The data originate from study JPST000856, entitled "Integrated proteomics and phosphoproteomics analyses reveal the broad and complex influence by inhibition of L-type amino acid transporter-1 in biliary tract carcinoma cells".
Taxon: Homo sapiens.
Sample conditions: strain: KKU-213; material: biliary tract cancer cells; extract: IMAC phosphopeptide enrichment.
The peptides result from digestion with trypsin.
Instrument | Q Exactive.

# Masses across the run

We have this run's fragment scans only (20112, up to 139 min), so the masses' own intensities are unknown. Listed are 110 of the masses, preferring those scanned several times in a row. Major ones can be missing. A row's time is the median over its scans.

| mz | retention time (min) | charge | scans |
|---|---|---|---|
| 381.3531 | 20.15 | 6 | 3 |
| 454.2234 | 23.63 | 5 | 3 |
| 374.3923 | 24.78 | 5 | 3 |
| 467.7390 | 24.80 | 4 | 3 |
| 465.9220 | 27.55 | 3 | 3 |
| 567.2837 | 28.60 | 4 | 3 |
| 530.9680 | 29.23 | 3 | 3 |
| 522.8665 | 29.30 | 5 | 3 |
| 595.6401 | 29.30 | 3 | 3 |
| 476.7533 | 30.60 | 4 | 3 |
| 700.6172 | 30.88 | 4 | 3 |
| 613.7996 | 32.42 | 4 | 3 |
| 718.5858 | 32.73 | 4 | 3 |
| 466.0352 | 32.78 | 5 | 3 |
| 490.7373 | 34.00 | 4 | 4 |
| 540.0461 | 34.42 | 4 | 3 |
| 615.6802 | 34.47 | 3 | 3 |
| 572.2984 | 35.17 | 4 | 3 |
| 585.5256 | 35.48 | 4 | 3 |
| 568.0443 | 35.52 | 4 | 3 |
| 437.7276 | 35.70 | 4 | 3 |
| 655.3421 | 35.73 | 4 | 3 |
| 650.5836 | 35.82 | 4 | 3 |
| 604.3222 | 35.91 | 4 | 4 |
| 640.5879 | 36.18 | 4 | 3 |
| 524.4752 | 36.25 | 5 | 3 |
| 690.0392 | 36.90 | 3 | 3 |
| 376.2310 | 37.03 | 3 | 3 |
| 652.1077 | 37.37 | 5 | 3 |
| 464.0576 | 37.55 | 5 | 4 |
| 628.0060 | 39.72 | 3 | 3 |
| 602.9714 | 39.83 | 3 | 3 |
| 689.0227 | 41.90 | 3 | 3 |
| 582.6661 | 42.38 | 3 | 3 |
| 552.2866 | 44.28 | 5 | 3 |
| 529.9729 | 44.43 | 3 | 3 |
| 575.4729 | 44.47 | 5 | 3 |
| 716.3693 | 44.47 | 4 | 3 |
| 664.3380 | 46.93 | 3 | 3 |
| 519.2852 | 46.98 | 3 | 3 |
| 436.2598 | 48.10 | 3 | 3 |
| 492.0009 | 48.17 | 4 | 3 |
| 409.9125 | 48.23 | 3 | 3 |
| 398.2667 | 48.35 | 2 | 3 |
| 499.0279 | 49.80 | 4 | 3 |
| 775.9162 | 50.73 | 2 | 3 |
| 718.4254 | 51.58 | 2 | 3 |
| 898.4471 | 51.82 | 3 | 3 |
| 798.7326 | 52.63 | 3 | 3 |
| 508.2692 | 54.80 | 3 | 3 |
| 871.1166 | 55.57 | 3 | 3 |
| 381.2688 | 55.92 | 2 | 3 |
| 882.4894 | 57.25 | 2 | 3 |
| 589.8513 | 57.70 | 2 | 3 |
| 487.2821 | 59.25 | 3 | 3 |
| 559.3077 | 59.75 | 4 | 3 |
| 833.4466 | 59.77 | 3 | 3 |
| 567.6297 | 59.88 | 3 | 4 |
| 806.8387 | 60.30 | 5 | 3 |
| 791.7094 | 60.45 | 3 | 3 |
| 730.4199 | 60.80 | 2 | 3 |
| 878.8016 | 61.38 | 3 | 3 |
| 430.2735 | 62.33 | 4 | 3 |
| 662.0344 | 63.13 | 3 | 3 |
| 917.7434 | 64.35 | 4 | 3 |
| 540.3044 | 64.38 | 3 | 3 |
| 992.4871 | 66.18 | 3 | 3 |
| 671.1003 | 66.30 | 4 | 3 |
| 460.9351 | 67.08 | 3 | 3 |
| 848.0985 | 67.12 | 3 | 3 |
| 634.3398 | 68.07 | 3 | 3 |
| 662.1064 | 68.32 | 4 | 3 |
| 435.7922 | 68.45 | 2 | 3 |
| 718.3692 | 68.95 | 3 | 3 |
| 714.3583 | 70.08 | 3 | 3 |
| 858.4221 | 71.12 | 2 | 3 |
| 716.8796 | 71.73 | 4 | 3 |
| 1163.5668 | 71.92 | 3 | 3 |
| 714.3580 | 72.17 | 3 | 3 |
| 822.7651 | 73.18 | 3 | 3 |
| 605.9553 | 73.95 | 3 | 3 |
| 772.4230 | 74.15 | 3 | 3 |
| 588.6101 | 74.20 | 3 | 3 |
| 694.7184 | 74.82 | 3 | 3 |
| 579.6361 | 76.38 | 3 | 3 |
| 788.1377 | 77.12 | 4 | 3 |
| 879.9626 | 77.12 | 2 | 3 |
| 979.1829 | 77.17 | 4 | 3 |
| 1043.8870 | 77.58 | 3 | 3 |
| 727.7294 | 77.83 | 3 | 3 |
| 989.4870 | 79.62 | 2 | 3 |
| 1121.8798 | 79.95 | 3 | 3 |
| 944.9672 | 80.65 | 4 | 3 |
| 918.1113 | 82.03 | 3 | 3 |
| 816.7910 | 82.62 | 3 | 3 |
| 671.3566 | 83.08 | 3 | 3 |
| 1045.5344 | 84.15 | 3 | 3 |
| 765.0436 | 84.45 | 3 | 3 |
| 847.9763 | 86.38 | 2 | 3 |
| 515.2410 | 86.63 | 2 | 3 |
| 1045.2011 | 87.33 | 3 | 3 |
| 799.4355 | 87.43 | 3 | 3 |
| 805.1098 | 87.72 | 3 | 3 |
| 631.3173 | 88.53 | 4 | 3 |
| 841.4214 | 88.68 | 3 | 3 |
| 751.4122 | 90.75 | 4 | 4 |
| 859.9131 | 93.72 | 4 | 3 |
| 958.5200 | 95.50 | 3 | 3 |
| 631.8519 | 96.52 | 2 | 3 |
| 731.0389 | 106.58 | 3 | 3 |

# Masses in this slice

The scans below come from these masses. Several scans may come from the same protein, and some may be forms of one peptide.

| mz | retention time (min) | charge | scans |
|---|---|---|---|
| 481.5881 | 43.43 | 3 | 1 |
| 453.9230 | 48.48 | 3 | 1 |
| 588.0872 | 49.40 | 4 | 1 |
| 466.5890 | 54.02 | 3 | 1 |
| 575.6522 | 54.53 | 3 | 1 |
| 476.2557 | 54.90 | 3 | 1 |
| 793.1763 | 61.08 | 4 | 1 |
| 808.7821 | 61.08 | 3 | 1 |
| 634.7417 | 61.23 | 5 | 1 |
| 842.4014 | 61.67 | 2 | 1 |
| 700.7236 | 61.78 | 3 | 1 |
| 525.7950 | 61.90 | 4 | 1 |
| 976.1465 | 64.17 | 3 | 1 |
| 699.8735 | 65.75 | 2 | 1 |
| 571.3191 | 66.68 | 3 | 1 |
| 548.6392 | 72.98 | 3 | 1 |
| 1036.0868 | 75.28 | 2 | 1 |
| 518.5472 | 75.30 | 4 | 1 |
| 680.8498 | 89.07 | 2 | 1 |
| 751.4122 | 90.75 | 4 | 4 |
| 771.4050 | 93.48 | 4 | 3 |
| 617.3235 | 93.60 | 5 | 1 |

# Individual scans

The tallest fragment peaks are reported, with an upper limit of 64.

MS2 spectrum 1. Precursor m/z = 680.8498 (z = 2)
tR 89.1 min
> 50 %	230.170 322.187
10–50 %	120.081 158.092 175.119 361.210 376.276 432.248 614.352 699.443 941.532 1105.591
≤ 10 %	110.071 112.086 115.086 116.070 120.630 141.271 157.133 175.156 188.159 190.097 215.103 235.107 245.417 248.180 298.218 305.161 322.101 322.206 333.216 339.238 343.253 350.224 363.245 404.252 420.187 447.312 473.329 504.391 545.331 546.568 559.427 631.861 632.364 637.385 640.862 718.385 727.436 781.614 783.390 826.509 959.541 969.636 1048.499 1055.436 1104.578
Peptide: [TMT6plex]-MALS[Phospho]IVDFR, 99%
Labelled peaks: y2 322.187, whole tag 230.170, y1 175.119, imm(F) 120.081, b7-H3PO4 941.532, b2 432.248, b1 361.210, b4-H3PO4 614.352, y1-NH3 158.092, a1 333.216, y2-NH3 305.161, b5-H3PO4 727.436, b3 545.331, precursor-H3PO4²⁺ 631.861, a2 404.252, y3-NH3 420.187, b6-H3PO4 826.509, imm(R-NH3) 112.086, y6-H3PO4 718.385, internal VD 215.103

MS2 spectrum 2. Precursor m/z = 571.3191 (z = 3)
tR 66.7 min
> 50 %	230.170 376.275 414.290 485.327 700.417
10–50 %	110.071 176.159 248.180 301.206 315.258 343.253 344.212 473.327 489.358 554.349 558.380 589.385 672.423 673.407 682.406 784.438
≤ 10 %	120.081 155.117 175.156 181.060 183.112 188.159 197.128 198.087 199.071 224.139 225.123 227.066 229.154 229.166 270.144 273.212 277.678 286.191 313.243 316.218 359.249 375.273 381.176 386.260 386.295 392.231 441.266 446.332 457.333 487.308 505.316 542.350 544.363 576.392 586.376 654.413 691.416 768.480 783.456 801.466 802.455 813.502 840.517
Peptide: [TMT6plex]-ALASQLQDS[Phospho]LK[TMT6plex], 98%
Labelled peaks: whole tag 230.170, y1 376.275, b3 485.327, b2 414.290, b5 700.417, y4-H3PO4 673.407, b4-H2O 554.349, b1 301.206, y2 489.358, y3-H3PO4 558.380, a5 672.423, b5-H2O 682.406, a1 273.212, a2 386.295, b6 813.502, y5-H3PO4 801.466, a3 457.333, y1-NH3 359.249

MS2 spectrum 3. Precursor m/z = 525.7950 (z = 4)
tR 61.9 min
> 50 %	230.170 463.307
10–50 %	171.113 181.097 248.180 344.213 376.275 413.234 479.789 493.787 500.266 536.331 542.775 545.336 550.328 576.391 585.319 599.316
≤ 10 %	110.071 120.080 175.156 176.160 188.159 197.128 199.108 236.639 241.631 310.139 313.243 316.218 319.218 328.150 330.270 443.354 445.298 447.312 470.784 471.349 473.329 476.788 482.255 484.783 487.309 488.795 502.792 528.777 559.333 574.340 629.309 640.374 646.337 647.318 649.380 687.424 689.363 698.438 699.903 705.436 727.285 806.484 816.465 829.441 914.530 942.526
Peptide: [TMT6plex]-NS[Phospho]SEK[TMT6plex]LPTELSK[TMT6plex], 90%; or [TMT6plex]-NSS[Phospho]EK[TMT6plex]LPTELSK[TMT6plex], 10%
Too few site-determining ions to place the modification firmly.
Labelled peaks for the first candidate: y2 463.307, whole tag 230.170, y1 376.275, b5-H3PO4²⁺ 493.787, b5²⁺ 542.775, y3 576.391, b6-H3PO4²⁺ 550.328, b2-H3PO4 413.234, internal PT-H2O 181.097, b1 344.213, b6²⁺ 599.316, b3-H3PO4 500.266, internal PT-CO 171.113, y4 705.436, y4-H2O 687.424, internal PT 199.108, b8-H3PO4²⁺ 649.380, internal PTE-H2O 310.139, y5 806.484, b4-H3PO4 629.309, b8-H2O²⁺ 689.363, a1 316.218, internal K[TMT6plex]L-CO 443.354, internal K[TMT6plex]L 471.349, internal PTE 328.150, b4 727.285, y2-H2O 445.298, internal EK[TMT6plex] 487.309, internal SEK[TMT6plex] 574.340

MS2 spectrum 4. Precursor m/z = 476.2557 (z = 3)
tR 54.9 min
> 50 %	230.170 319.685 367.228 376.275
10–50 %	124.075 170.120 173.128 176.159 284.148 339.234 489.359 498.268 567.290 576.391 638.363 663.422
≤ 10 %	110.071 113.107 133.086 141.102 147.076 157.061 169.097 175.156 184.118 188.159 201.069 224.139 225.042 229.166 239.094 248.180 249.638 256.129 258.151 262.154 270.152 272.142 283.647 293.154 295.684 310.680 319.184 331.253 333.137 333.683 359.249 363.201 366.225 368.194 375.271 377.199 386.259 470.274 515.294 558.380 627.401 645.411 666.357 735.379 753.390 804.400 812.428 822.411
Peptide: [TMT6plex]-HMS[Phospho]VSSIK[TMT6plex], 99%
Labelled peaks: y1 376.275, b1 367.228, whole tag 230.170, b3-H3PO4²⁺ 284.148, b3-H3PO4 567.290, y2 489.359, y3 576.391, y4 663.422, a1 339.234, b2 498.268, imm(H) 110.071, b1²⁺ 184.118, b4-H3PO4 666.357, a2 470.274, y4-H2O 645.411, b4-H3PO4²⁺ 333.683, b5-H3PO4²⁺ 377.199, y1-NH3 359.249, b5-H3PO4 753.390, y3-H2O 558.380, b3²⁺ 333.137, b2²⁺ 249.638

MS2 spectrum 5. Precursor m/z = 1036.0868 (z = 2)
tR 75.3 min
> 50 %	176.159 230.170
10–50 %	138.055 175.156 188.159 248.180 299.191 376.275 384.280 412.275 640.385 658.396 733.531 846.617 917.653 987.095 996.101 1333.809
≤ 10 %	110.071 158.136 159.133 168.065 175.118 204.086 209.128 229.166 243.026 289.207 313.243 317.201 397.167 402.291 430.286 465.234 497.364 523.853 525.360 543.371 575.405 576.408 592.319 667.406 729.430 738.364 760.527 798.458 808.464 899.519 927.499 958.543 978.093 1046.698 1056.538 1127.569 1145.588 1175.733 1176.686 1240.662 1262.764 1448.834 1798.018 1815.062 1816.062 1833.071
Peptide: [TMT6plex]-S[Phospho]LLDASEEAIK[TMT6plex]K[TMT6plex], 99%
Labelled peaks: whole tag 230.170, precursor-H3PO4²⁺ 987.095, b4-H3PO4 640.385, y2 733.531, y1 376.275, b2-H3PO4 412.275, y4 917.653, y8-H2O²⁺ 658.396, y8 1333.809, y3 846.617, b8-H3PO4 1056.538, y5 1046.698, y7 1262.764, b1 397.167, b9-H3PO4 1127.569, b4 738.364, y8²⁺ 667.406, b7-H3PO4 927.499, y9 1448.834, b3-H3PO4 525.360, y6 1175.733, b10-H3PO4 1240.662, b6-H3PO4 798.458

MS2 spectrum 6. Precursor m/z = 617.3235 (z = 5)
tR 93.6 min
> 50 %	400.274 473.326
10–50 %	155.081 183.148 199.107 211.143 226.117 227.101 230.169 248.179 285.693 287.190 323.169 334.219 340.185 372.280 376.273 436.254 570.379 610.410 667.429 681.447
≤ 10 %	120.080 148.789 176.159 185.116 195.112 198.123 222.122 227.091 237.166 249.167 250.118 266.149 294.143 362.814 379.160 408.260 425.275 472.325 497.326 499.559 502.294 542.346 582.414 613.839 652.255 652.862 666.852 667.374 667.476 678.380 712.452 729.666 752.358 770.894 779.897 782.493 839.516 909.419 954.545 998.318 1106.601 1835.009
Peptide: [TMT6plex]-GIPLATGDT[Phospho]S[Phospho]PEPELLPGAPLPPPK[TMT6plex], 99%
Labelled peaks: y2 473.326, b2 400.274, y3 570.379, y1 376.273, y4 667.429, internal PE 227.101, y4²⁺ 334.219, internal PG 155.081, internal PGA 226.117, b4 610.410, y3²⁺ 285.693, b5 681.447, whole tag 230.169, internal PEL 340.185, a2 372.280, internal IP-CO 183.148, internal PGAP 323.169, internal PGAPL 436.254, b1 287.190, internal PE-CO 199.107, internal IP 211.143, y2²⁺ 237.166, b8 954.545, internal PP 195.112, b6 782.493, a4 582.414, b3 497.326, b7 839.516

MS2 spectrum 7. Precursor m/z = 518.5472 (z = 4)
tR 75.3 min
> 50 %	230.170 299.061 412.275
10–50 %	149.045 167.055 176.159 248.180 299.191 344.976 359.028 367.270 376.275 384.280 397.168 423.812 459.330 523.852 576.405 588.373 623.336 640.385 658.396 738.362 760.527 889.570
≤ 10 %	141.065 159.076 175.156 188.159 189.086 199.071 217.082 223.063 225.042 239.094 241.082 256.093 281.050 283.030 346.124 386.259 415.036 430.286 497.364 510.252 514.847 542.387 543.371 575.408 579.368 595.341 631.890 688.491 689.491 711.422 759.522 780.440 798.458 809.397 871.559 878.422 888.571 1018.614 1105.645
Same neutral mass as scan 5, at another charge and at about the same time. Recurring here: that scan's b1, b4 and y1.
Peptide: [TMT6plex]-S[Phospho]LLDASEEAIK[TMT6plex]K[TMT6plex], 99%
Labelled peaks: b2-H3PO4 412.275, whole tag 230.170, b4-H3PO4 640.385, y5²⁺ 523.852, b4 738.362, y1 376.275, y4²⁺ 459.330, y2²⁺ 367.270, y3²⁺ 423.812, y8-H2O²⁺ 658.396, b1 397.168, y6²⁺ 588.373, b3 623.336, b2 510.252, y7²⁺ 631.890, internal SE 217.082, internal SE-H2O 199.071, b5-H3PO4 711.422, a3 595.341, b5 809.397, b6-H2O 878.422, internal AS 159.076, y5-H2O²⁺ 514.847, internal SE-CO 189.086, b6-H3PO4 798.458, internal AS-H2O 141.065, y6-H2O²⁺ 579.368, internal AIK[TMT6plex] 542.387, internal SEE 346.124

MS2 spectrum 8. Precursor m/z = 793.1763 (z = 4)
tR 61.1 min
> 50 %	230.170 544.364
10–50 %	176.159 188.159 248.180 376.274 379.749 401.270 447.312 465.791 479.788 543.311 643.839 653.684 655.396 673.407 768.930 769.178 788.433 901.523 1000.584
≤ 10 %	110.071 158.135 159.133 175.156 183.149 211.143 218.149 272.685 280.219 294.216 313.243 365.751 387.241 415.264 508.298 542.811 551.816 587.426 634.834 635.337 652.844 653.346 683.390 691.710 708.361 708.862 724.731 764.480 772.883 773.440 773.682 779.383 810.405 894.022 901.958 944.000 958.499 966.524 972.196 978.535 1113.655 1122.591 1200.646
Peptide: [TMT6plex]-K[TMT6plex]GNAEGS[Phospho]SDEEGK[TMT6plex]LVIDEPAK[TMT6plex], 50%; or [TMT6plex]-K[TMT6plex]GNAEGSS[Phospho]DEEGK[TMT6plex]LVIDEPAK[TMT6plex], 50%
Too few site-determining ions to place the modification firmly.
Labelled peaks for the first candidate: whole tag 230.170, y3 544.364, y1 376.274, y4 673.407, y5 788.433, y6 901.523, y2 447.312, b9-H3PO4²⁺ 643.839, y4-H2O 655.396, b3²⁺ 379.749, b5²⁺ 479.788, y7 1000.584, b7-H3PO4²⁺ isotope 543.311, b1 587.426, b7-H3PO4²⁺ 542.811, b6²⁺ 508.298, b4²⁺ 415.264, b11-H3PO4²⁺ 772.883, y10²⁺ 764.480, b1²⁺ 294.216, y3²⁺ 272.685, b10-H3PO4²⁺ isotope 708.862, b10-H3PO4²⁺ 708.361

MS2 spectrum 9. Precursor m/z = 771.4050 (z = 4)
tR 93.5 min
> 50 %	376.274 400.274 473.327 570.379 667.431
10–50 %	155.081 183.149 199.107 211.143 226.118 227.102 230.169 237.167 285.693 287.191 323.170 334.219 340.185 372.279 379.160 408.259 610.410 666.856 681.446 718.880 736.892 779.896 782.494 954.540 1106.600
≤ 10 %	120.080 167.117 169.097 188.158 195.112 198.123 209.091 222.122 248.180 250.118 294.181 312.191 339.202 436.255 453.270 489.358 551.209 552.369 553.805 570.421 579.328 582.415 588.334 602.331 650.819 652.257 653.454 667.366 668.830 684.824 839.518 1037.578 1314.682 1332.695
Same neutral mass as scan 6, at another charge and at about the same time. The peaks in common include that scan's b8, y1, y2, y2²⁺, y3, y3²⁺, y4 and y4²⁺.
Peptide: [TMT6plex]-GIPLATGDT[Phospho]S[Phospho]PEPELLPGAPLPPPK[TMT6plex], 99%
Labelled peaks: y2 473.327, y4 667.431, y3 570.379, y1 376.274, b2 400.274, internal PE 227.102, y3²⁺ 285.693, internal PG 155.081, internal PGA 226.118, y4²⁺ 334.219, whole tag 230.169, b5 681.446, internal PEL 340.185, b4 610.410, b8 954.540, internal IP-CO 183.149, a2 372.279, b1 287.191, b6 782.494, internal PGAP 323.170, y2²⁺ 237.167, internal PE-CO 199.107, internal IP 211.143, b7 839.518, internal PP 195.112, a4 582.415, internal PGAPL 436.255, internal PP-CO 167.117, y3-H2O 552.369, b9-H3PO4 1037.578, internal LPGA 339.202, internal PELL 453.270, internal AP 169.097, a5 653.454, internal PE-H2O 209.091

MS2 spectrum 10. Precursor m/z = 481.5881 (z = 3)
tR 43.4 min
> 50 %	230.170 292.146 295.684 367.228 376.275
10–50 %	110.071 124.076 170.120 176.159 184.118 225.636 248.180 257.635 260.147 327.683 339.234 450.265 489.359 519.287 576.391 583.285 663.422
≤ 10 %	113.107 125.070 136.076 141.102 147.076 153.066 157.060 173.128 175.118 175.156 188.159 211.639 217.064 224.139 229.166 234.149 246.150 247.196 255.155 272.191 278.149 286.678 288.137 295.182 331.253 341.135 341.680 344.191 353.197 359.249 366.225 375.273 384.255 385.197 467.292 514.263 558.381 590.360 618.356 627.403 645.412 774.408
Compared with scan 4, the neutral mass is about 16.00 Da heavier. Recurring here: that scan's b1, b1²⁺, y1, y2, y3 and y4. Shifted by that mass, divided by the ion's charge: that scan's b2 to 514.263, b2²⁺ to 257.635, b3²⁺ to 341.135.
Peptide: [TMT6plex]-HM[Oxidation]S[Phospho]VSSIK[TMT6plex], 99%
Labelled peaks: y1 376.275, b1 367.228, whole tag 230.170, b3-H3PO4²⁺ 292.146, y4 663.422, y3 576.391, y2 489.359, a1 339.234, imm(H) 110.071, b1²⁺ 184.118, b3-H3PO4 583.285, b2-CH4SO 450.265, b2²⁺ 257.635, y4-H2O 645.412, b2 514.263, b4-H3PO4²⁺ 341.680, b5-H3PO4²⁺ 385.197, y3-H2O 558.381, y1-NH3 359.249, b3²⁺ 341.135

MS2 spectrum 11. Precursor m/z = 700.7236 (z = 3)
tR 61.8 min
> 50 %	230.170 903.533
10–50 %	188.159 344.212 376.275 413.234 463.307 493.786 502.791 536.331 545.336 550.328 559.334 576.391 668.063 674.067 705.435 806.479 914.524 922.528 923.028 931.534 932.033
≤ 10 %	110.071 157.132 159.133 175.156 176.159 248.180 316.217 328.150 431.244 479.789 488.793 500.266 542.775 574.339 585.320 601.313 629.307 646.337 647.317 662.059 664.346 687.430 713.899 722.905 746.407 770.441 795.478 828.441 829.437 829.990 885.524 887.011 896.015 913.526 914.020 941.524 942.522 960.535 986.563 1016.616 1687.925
The same neutral mass as scan 3, at another charge and at about the same time. A modification may sit on another residue here, which would move the fragments between the two sites. Recurring here: scan 3's b1, b5²⁺, y1, y2, y3, y4 and y5.
Peptide: [TMT6plex]-NSS[Phospho]EK[TMT6plex]LPTELSK[TMT6plex], 60%; or [TMT6plex]-NS[Phospho]SEK[TMT6plex]LPTELSK[TMT6plex], 40%
Too few site-determining ions to place the modification firmly.
Labelled peaks for the first candidate: whole tag 230.170, y6 903.533, precursor-H3PO4³⁺ 668.063, y2 463.307, b2-H2O 413.234, y1 376.275, y3 576.391, b1 344.212, y4 705.435, b5-H3PO4²⁺ 493.786, b6-H3PO4²⁺ 550.328, y5 806.479, y7 1016.616, a1 316.217, b9-H3PO4²⁺ 713.899, b5²⁺ 542.775, b4-H3PO4 629.307, y6-H2O 885.524, b3-H3PO4 500.266, internal PTE 328.150, y11-H3PO4²⁺ 829.990, b2 431.244, b5-H3PO4 986.563, b10-H3PO4²⁺ 770.441

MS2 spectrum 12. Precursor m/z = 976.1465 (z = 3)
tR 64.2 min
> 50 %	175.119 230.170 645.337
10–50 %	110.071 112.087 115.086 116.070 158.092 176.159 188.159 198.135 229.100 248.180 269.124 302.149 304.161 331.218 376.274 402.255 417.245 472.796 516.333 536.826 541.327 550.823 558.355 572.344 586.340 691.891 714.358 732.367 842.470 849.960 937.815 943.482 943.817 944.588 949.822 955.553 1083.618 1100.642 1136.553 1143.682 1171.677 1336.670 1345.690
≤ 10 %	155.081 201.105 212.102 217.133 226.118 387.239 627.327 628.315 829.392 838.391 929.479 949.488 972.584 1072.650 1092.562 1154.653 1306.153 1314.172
Peptide: [TMT6plex]-TARPFGIQAPGGTSQMERS[Phospho]PMLER, 98%
Labelled peaks: y1 175.119, y5 645.337, whole tag 230.170, precursor-H3PO4³⁺ isotope 943.817, b8²⁺ 550.823, b6-NH3 842.470, a9 1143.682, b3-NH3 541.327, imm(R-NH3) 112.087, y6-H3PO4 714.358, b9²⁺ 586.340, b3 558.355, b7-NH3 955.553, b8 1100.642, b1 331.218, y2 304.161, y1-NH3 158.092, precursor-H3PO4³⁺ 943.482, b9 1171.677, internal PFG 302.149, b8-NH3 1083.618, b15²⁺ 849.960, internal PM 229.100, b2 402.255, b12²⁺ 691.891, y3 417.245, a7 944.588, internal PGG 212.102, b7 972.584, b9-NH3 1154.653, internal PM-CO 201.105, y5-NH3 628.315, internal APG 226.118, b19-H3PO4²⁺ 1092.562, y5-H2O 627.327, a8 1072.650, y15-H3PO4²⁺ 829.392, internal PG 155.081

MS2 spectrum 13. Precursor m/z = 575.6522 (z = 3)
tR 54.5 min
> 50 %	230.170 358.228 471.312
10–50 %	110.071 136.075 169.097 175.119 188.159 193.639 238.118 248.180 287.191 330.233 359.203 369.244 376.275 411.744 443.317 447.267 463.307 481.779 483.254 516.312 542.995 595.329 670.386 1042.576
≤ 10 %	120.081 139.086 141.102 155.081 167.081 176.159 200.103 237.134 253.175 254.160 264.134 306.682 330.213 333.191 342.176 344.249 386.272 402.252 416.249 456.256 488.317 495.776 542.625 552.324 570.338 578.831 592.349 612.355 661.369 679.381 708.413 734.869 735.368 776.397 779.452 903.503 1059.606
Peptide: [TMT6plex]-GALPPS[Phospho]PALPRPSR, 99%
Labelled peaks: b3 471.312, b2 358.228, whole tag 230.170, y5-NH3 595.329, y9-H3PO4²⁺ 481.779, a3 443.317, a2 330.233, y8²⁺ 447.267, precursor-H3PO4³⁺ 542.995, y1 175.119, y3 359.203, internal PA 169.097, b1 287.191, y6-NH3 708.413, y7-NH3 779.452, y3-NH3 342.176, internal PR 254.160, y5²⁺ 306.682, y10-H3PO4 1059.606, y5 612.355, y11-H3PO4²⁺ 578.831, internal PA-CO 141.102

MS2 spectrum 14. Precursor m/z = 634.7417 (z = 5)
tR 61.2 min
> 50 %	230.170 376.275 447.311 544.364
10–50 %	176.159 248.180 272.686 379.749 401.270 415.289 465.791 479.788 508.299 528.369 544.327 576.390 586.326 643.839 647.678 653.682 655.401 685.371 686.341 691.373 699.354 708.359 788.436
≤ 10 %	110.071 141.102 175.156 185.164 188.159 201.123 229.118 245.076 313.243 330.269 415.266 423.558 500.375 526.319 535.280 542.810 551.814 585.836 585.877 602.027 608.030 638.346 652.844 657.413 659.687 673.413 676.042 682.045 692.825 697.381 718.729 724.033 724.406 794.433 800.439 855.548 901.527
Peptide: [TMT6plex]-K[TMT6plex]GNAEGSS[Phospho]DEEGK[TMT6plex]LVIDEPAK[TMT6plex], 60%; or [TMT6plex]-K[TMT6plex]GNAEGS[Phospho]SDEEGK[TMT6plex]LVIDEPAK[TMT6plex], 35%
Too few site-determining ions to place the modification firmly.
Labelled peaks for the first candidate: y3 544.364, whole tag 230.170, y2 447.311, y1 376.275, y3²⁺ 272.686, b9-H3PO4²⁺ 643.839, b6²⁺ 508.299, b5²⁺ 479.788, b8-H3PO4²⁺ 586.326, y4-H2O 655.401, b10-H3PO4²⁺ 708.359, y5 788.436, internal EGK[TMT6plex] 544.327, b3²⁺ 379.749, internal GK[TMT6plex]L 528.369, b13³⁺ 686.341, b7-H2O²⁺ 542.810, internal DE 245.076, internal ID 229.118, b9²⁺ 692.825, b7²⁺ 551.814, b14³⁺ 724.033, b4²⁺ 415.266, internal EGK[TMT6plex]-H2O 526.319, internal EGK[TMT6plex]L 657.413, internal ID-CO 201.123

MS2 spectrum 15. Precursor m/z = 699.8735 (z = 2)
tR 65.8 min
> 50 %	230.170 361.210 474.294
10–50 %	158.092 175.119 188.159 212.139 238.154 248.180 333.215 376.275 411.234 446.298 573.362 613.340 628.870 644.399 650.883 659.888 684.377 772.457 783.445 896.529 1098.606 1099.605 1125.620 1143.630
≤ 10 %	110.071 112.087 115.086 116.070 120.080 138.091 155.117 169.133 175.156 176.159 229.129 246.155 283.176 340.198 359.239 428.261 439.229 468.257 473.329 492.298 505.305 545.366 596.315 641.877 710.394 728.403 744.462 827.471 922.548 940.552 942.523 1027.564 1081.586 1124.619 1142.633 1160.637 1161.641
Peptide: [TMT6plex]-MLVAGATS[Phospho]IAR, 95%
Labelled peaks: whole tag 230.170, b1 361.210, b2 474.294, y1 175.119, b3 573.362, a1 333.215, b6 772.457, b4 644.399, precursor-H3PO4²⁺ 650.883, a2 446.298, y1-NH3 158.092, a6 744.462, y2 246.155, imm(R-NH3) 112.087, y2-NH3 229.129, a3 545.366, y9-H3PO4 827.471, y3 359.239, y10-H3PO4 940.552, y4-H3PO4 428.261, y8-H3PO4 728.403, b8-H3PO4 942.523

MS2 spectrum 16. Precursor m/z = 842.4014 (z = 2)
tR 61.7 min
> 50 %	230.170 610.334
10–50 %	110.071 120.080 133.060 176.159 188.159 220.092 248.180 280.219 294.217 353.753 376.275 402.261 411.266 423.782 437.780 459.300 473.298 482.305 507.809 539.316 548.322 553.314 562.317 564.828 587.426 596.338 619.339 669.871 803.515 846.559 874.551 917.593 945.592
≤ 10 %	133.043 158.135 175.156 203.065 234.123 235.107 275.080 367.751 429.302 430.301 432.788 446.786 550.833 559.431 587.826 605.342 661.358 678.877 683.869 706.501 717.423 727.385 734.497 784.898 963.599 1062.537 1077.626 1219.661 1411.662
Peptide: [TMT6plex]-K[TMT6plex]FS[Phospho]AAC[Carbamidomethyl]NFSN, 99%
Labelled peaks: whole tag 230.170, b7-H3PO4²⁺ 610.334, imm(F) 120.080, b1 587.426, b6-H3PO4²⁺ 553.314, b5-H3PO4²⁺ 473.298, y1 133.060, b4-H3PO4 874.551, y2 220.092, b5-H3PO4 945.592, b3-H3PO4 803.515, a1 559.431, b8-H3PO4²⁺ 683.869, b7-H3PO4 1219.661, imm(C(cam)) 133.043, y2-NH3 203.065, b2 734.497, a2 706.501, b9-H3PO4²⁺ 727.385

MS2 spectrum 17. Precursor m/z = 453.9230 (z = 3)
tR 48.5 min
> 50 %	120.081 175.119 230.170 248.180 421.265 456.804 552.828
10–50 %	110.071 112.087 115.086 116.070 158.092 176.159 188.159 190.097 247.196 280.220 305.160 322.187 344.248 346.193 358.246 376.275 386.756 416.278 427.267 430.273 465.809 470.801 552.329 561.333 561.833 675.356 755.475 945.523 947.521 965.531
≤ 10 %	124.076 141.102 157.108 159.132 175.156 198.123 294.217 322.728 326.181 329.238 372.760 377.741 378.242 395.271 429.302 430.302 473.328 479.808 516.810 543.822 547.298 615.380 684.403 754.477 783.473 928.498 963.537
Peptide: [TMT6plex]-K[TMT6plex]GAGS[Phospho]VFR, 90%
Labelled peaks: imm(F) 120.081, y1 175.119, whole tag 230.170, precursor-H3PO4³⁺ 421.265, y1-NH3 158.092, b6-H3PO4²⁺ 470.801, y7-H3PO4 675.356, imm(R-NH3) 112.087, b4-NH3 755.475, b4²⁺ 386.756, y2-NH3 305.160, y2 322.187, b3²⁺ 358.246, y5-H3PO4 547.298, b4-NH3²⁺ 378.242, b2²⁺ 322.728, b1²⁺ 294.217, y1-H2O 157.108

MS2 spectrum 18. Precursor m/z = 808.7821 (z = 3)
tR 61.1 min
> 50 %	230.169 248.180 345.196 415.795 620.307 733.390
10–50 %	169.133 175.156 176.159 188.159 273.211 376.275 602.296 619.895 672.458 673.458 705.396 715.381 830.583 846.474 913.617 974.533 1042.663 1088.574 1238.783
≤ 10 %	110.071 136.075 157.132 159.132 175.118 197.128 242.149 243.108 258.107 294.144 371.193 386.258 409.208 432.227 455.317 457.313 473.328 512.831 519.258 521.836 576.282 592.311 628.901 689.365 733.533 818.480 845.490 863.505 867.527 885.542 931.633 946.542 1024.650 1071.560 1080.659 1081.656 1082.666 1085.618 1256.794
Peptide: [TMT6plex]-N[Deamidated]S[Phospho]STIIQNPVETPK[TMT6plex]K[TMT6plex], 30%; or [TMT6plex]-NSSTIIQNPVET[Phospho]PK[TMT6plex]K[TMT6plex] selected as M+1, 20%
Labelled peaks for the first candidate: whole tag 230.169, b1 345.196, y3²⁺ 415.795, y3 830.583, y1 376.275, b4-H3PO4 602.296, y7-H2O²⁺ 619.895, y7-H2O 1238.783, y5-H2O 1042.663, b5-H3PO4 715.381, y4-H2O 913.617, y4-H2O²⁺ 457.313, y4 931.633, y7 1256.794, y7²⁺ 628.901, y5-H2O²⁺ 521.836, y2 733.533

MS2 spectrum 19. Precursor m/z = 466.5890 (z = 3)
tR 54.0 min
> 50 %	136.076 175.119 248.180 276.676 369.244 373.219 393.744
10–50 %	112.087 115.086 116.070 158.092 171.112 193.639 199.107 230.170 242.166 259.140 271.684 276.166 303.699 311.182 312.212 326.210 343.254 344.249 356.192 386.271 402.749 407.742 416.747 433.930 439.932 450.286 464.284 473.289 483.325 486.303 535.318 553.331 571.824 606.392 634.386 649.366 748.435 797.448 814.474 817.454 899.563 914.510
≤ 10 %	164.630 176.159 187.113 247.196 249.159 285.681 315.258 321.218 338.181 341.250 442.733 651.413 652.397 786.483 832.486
Peptide: [TMT6plex]-RPS[Phospho]VYLPTR, 99%
Labelled peaks: y1 175.119, y3 373.219, imm(Y) 136.076, b3-H3PO4²⁺ 276.676, whole tag 230.170, y5 649.366, y3-NH3 356.192, b5-H3PO4²⁺ 407.742, precursor-H3PO4³⁺ 433.930, y4 486.303, b2²⁺ 242.166, imm(R-NH3) 112.087, b1²⁺ 193.639, b6-H3PO4²⁺ 464.284, b4-H3PO4²⁺ 326.210, y1-NH3 158.092, y8-H3PO4 914.510, y6 748.435, y2-NH3 259.140, b5-H3PO4 814.474, internal PT 199.107, internal PT-CO 171.112, y2 276.166, y7-H3PO4 817.454, b1 386.271, b2 483.325, y3²⁺ 187.113, b4-H3PO4 651.413

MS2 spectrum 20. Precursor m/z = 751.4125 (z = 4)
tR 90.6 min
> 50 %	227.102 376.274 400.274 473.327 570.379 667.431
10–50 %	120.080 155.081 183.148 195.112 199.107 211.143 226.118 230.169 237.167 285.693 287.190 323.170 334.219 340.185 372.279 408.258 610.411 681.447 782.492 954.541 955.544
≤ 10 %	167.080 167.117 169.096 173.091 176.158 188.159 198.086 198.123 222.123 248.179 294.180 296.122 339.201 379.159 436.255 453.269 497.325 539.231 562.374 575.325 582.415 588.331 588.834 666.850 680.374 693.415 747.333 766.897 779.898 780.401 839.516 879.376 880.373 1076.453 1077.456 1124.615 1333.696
Relative to scan 6, the neutral mass is about 79.96 Da lighter. Recurring here: that scan's b8, y1, y2, y2²⁺, y3, y3²⁺, y4 and y4²⁺.
Peptide: [TMT6plex]-GIPLATGDTS[Phospho]PEPELLPGAPLPPPK[TMT6plex], 75%; or [TMT6plex]-GIPLATGDT[Phospho]SPEPELLPGAPLPPPK[TMT6plex], 20%
Too few site-determining ions to place the modification firmly.
Labelled peaks for the first candidate: y2 473.327, y4 667.431, y1 376.274, b2 400.274, y3 570.379, internal PE 227.102, y3²⁺ 285.693, internal PG 155.081, internal PGA 226.118, whole tag 230.169, internal PEL 340.185, y4²⁺ 334.219, b4 610.411, a2 372.279, internal IP-CO 183.148, b5 681.447, b8 isotope 955.544, b8 954.541, internal PE-CO 199.107, b1 287.190, internal PGAP 323.170, internal IP 211.143, b6 782.492, y2²⁺ 237.167, internal PP 195.112, internal PGAPL 436.255, b10-H3PO4 1124.615, internal PP-CO 167.117, b3 497.325, a4 582.415, b7 839.516, internal PELL 453.269, internal LPGA 339.201, internal AP 169.096, internal AT 173.091

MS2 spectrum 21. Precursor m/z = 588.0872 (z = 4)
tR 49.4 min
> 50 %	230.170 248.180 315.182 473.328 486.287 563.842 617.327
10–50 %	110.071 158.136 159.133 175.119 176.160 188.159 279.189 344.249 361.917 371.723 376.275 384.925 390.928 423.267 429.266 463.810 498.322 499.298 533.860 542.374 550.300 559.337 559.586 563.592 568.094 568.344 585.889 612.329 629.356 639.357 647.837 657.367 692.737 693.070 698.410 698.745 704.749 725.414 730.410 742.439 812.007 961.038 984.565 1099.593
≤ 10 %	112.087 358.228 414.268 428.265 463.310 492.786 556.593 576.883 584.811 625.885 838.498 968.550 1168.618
Peptide: [TMT6plex]-RAGDLLEDS[Phospho]PK[TMT6plex]RPK[TMT6plex], 99%
Labelled peaks: b4²⁺ 315.182, whole tag 230.170, precursor-H3PO4⁴⁺ isotope 563.842, y2 473.328, precursor-H3PO4⁴⁺ 563.592, b4-NH3 612.329, b4 629.356, y5³⁺ 361.917, y5²⁺ 542.374, y1 376.275, b5-NH3 725.414, b8 1099.593, b8²⁺ 550.300, b7 984.565, b5²⁺ 371.723, y5-NH3²⁺ 533.860, b5 742.439, y10-H3PO4²⁺ 812.007, b9-H3PO4 1168.618, y6-H3PO4²⁺ 576.883, b9-H3PO4²⁺ 584.811, b7²⁺ 492.786, b6-NH3 838.498, b6²⁺ 428.265, imm(R-NH3) 112.087

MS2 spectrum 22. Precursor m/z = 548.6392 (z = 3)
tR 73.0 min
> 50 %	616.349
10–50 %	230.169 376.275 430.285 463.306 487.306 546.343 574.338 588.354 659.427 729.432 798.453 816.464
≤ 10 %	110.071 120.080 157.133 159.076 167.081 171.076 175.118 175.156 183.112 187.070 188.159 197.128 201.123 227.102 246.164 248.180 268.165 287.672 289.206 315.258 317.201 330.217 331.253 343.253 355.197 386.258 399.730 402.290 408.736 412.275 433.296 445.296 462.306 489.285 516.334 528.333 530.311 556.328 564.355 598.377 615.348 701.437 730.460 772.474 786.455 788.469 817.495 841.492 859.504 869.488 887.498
Peptide: [TMT6plex]-SLGEISALT[Phospho]SK[TMT6plex], 98%
Labelled peaks: b4 616.349, y2 463.306, y3-H3PO4 546.343, y1 376.275, whole tag 230.169, a4 588.354, b6-H2O 798.453, b3 487.306, b5 729.432, b6 816.464, y4-H3PO4 659.427, b2 430.285, b1 317.201, a5 701.437, b7 887.498, y6-H3PO4 817.495, y5-H3PO4 730.460, internal IS-H2O 183.112, b7-H2O 869.488, a2 402.290, a7 859.504, y8-H3PO4²⁺ 530.311, b2-H2O 412.275, y4-H3PO4²⁺ 330.217, internal GE 187.070, y2-H2O 445.296, a6 788.469, a1 289.206, internal IS 201.123, internal SA 159.076

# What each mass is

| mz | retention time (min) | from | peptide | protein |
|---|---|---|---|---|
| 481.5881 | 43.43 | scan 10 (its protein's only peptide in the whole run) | [TMT6plex]-HM[Oxidation]S[Phospho]VSSIK[TMT6plex] | RPA2 (rests on one peptide) |
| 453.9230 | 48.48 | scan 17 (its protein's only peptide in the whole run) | [TMT6plex]-K[TMT6plex]GAGS[Phospho]VFR | RPL8 (rests on one peptide) |
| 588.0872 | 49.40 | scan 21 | [TMT6plex]-RAGDLLEDS[Phospho]PK[TMT6plex]RPK[TMT6plex] | HDGF |
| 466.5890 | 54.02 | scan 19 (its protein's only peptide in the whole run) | [TMT6plex]-RPS[Phospho]VYLPTR | DDA1 (rests on one peptide) |
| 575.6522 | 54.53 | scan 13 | [TMT6plex]-GALPPS[Phospho]PALPRPSR | SYNPO (or a close relative) |
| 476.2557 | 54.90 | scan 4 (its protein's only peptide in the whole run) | [TMT6plex]-HMS[Phospho]VSSIK[TMT6plex] | RPA2 (rests on one peptide) |
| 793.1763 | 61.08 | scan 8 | [TMT6plex]-K[TMT6plex]GNAEGS[Phospho]SDEEGK[TMT6plex]LVIDEPAK[TMT6plex] (site uncertain) | HDGF |
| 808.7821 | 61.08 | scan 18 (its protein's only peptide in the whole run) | [TMT6plex]-N[Deamidated]S[Phospho]STIIQNPVETPK[TMT6plex]K[TMT6plex] (only a guess) | COIL, if the peptide is right (rests on one peptide) |
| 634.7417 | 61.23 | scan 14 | [TMT6plex]-K[TMT6plex]GNAEGSS[Phospho]DEEGK[TMT6plex]LVIDEPAK[TMT6plex] (site uncertain) | HDGF |
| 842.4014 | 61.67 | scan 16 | [TMT6plex]-K[TMT6plex]FS[Phospho]AAC[Carbamidomethyl]NFSN | EEPD1 |
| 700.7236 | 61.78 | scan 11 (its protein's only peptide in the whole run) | [TMT6plex]-NSS[Phospho]EK[TMT6plex]LPTELSK[TMT6plex] (site uncertain) | COIL (rests on one peptide) |
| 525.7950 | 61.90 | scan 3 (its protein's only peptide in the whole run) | [TMT6plex]-NS[Phospho]SEK[TMT6plex]LPTELSK[TMT6plex] (site uncertain) | COIL (rests on one peptide) |
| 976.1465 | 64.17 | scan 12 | [TMT6plex]-TARPFGIQAPGGTSQMERS[Phospho]PMLER | SYNPO (or a close relative) |
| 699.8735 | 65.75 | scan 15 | [TMT6plex]-MLVAGATS[Phospho]IAR | VCL |
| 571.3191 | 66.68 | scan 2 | [TMT6plex]-ALASQLQDS[Phospho]LK[TMT6plex] | VCL |
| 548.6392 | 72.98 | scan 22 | [TMT6plex]-SLGEISALT[Phospho]SK[TMT6plex] | VCL |
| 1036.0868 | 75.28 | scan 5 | [TMT6plex]-S[Phospho]LLDASEEAIK[TMT6plex]K[TMT6plex] | VCL |
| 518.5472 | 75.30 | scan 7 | [TMT6plex]-S[Phospho]LLDASEEAIK[TMT6plex]K[TMT6plex] | VCL |
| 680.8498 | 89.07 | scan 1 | [TMT6plex]-MALS[Phospho]IVDFR | EEPD1 |
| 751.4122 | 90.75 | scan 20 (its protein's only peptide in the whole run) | [TMT6plex]-GIPLATGDTS[Phospho]PEPELLPGAPLPPPK[TMT6plex] (site uncertain) | EIF3G (rests on one peptide) |
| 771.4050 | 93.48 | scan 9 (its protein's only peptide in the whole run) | [TMT6plex]-GIPLATGDT[Phospho]S[Phospho]PEPELLPGAPLPPPK[TMT6plex] | EIF3G (rests on one peptide) |
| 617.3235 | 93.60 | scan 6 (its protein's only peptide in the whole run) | [TMT6plex]-GIPLATGDT[Phospho]S[Phospho]PEPELLPGAPLPPPK[TMT6plex] | EIF3G (rests on one peptide) |

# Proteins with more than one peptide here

- Scans 1 and 16: 2 peptides of Endonuclease/exonuclease/phosphatase family domain-containing protein 1 (EEPD1, Q7L9B9). These scans cover residues 23-32 and 157-165 of its 569 residues.
- Scans 2, 5, 7, 15 and 22: 4 peptides of Vinculin (VCL, P18206). These scans cover residues 434-444, 571-581, 721-732 and 748-758 of its 1134 residues.
- Scans 8, 14 and 21: 2 peptides of Hepatoma-derived growth factor (HDGF, P51858). These scans cover residues 126-146 and 157-170 of its 240 residues.
- Scans 12 and 13: 2 peptides of Isoform 2 of Synaptopodin (SYNPO, Q8N3V7-2). These scans cover residues 239-262 and 605-618 of its 903 residues. Each could also come from a close relative.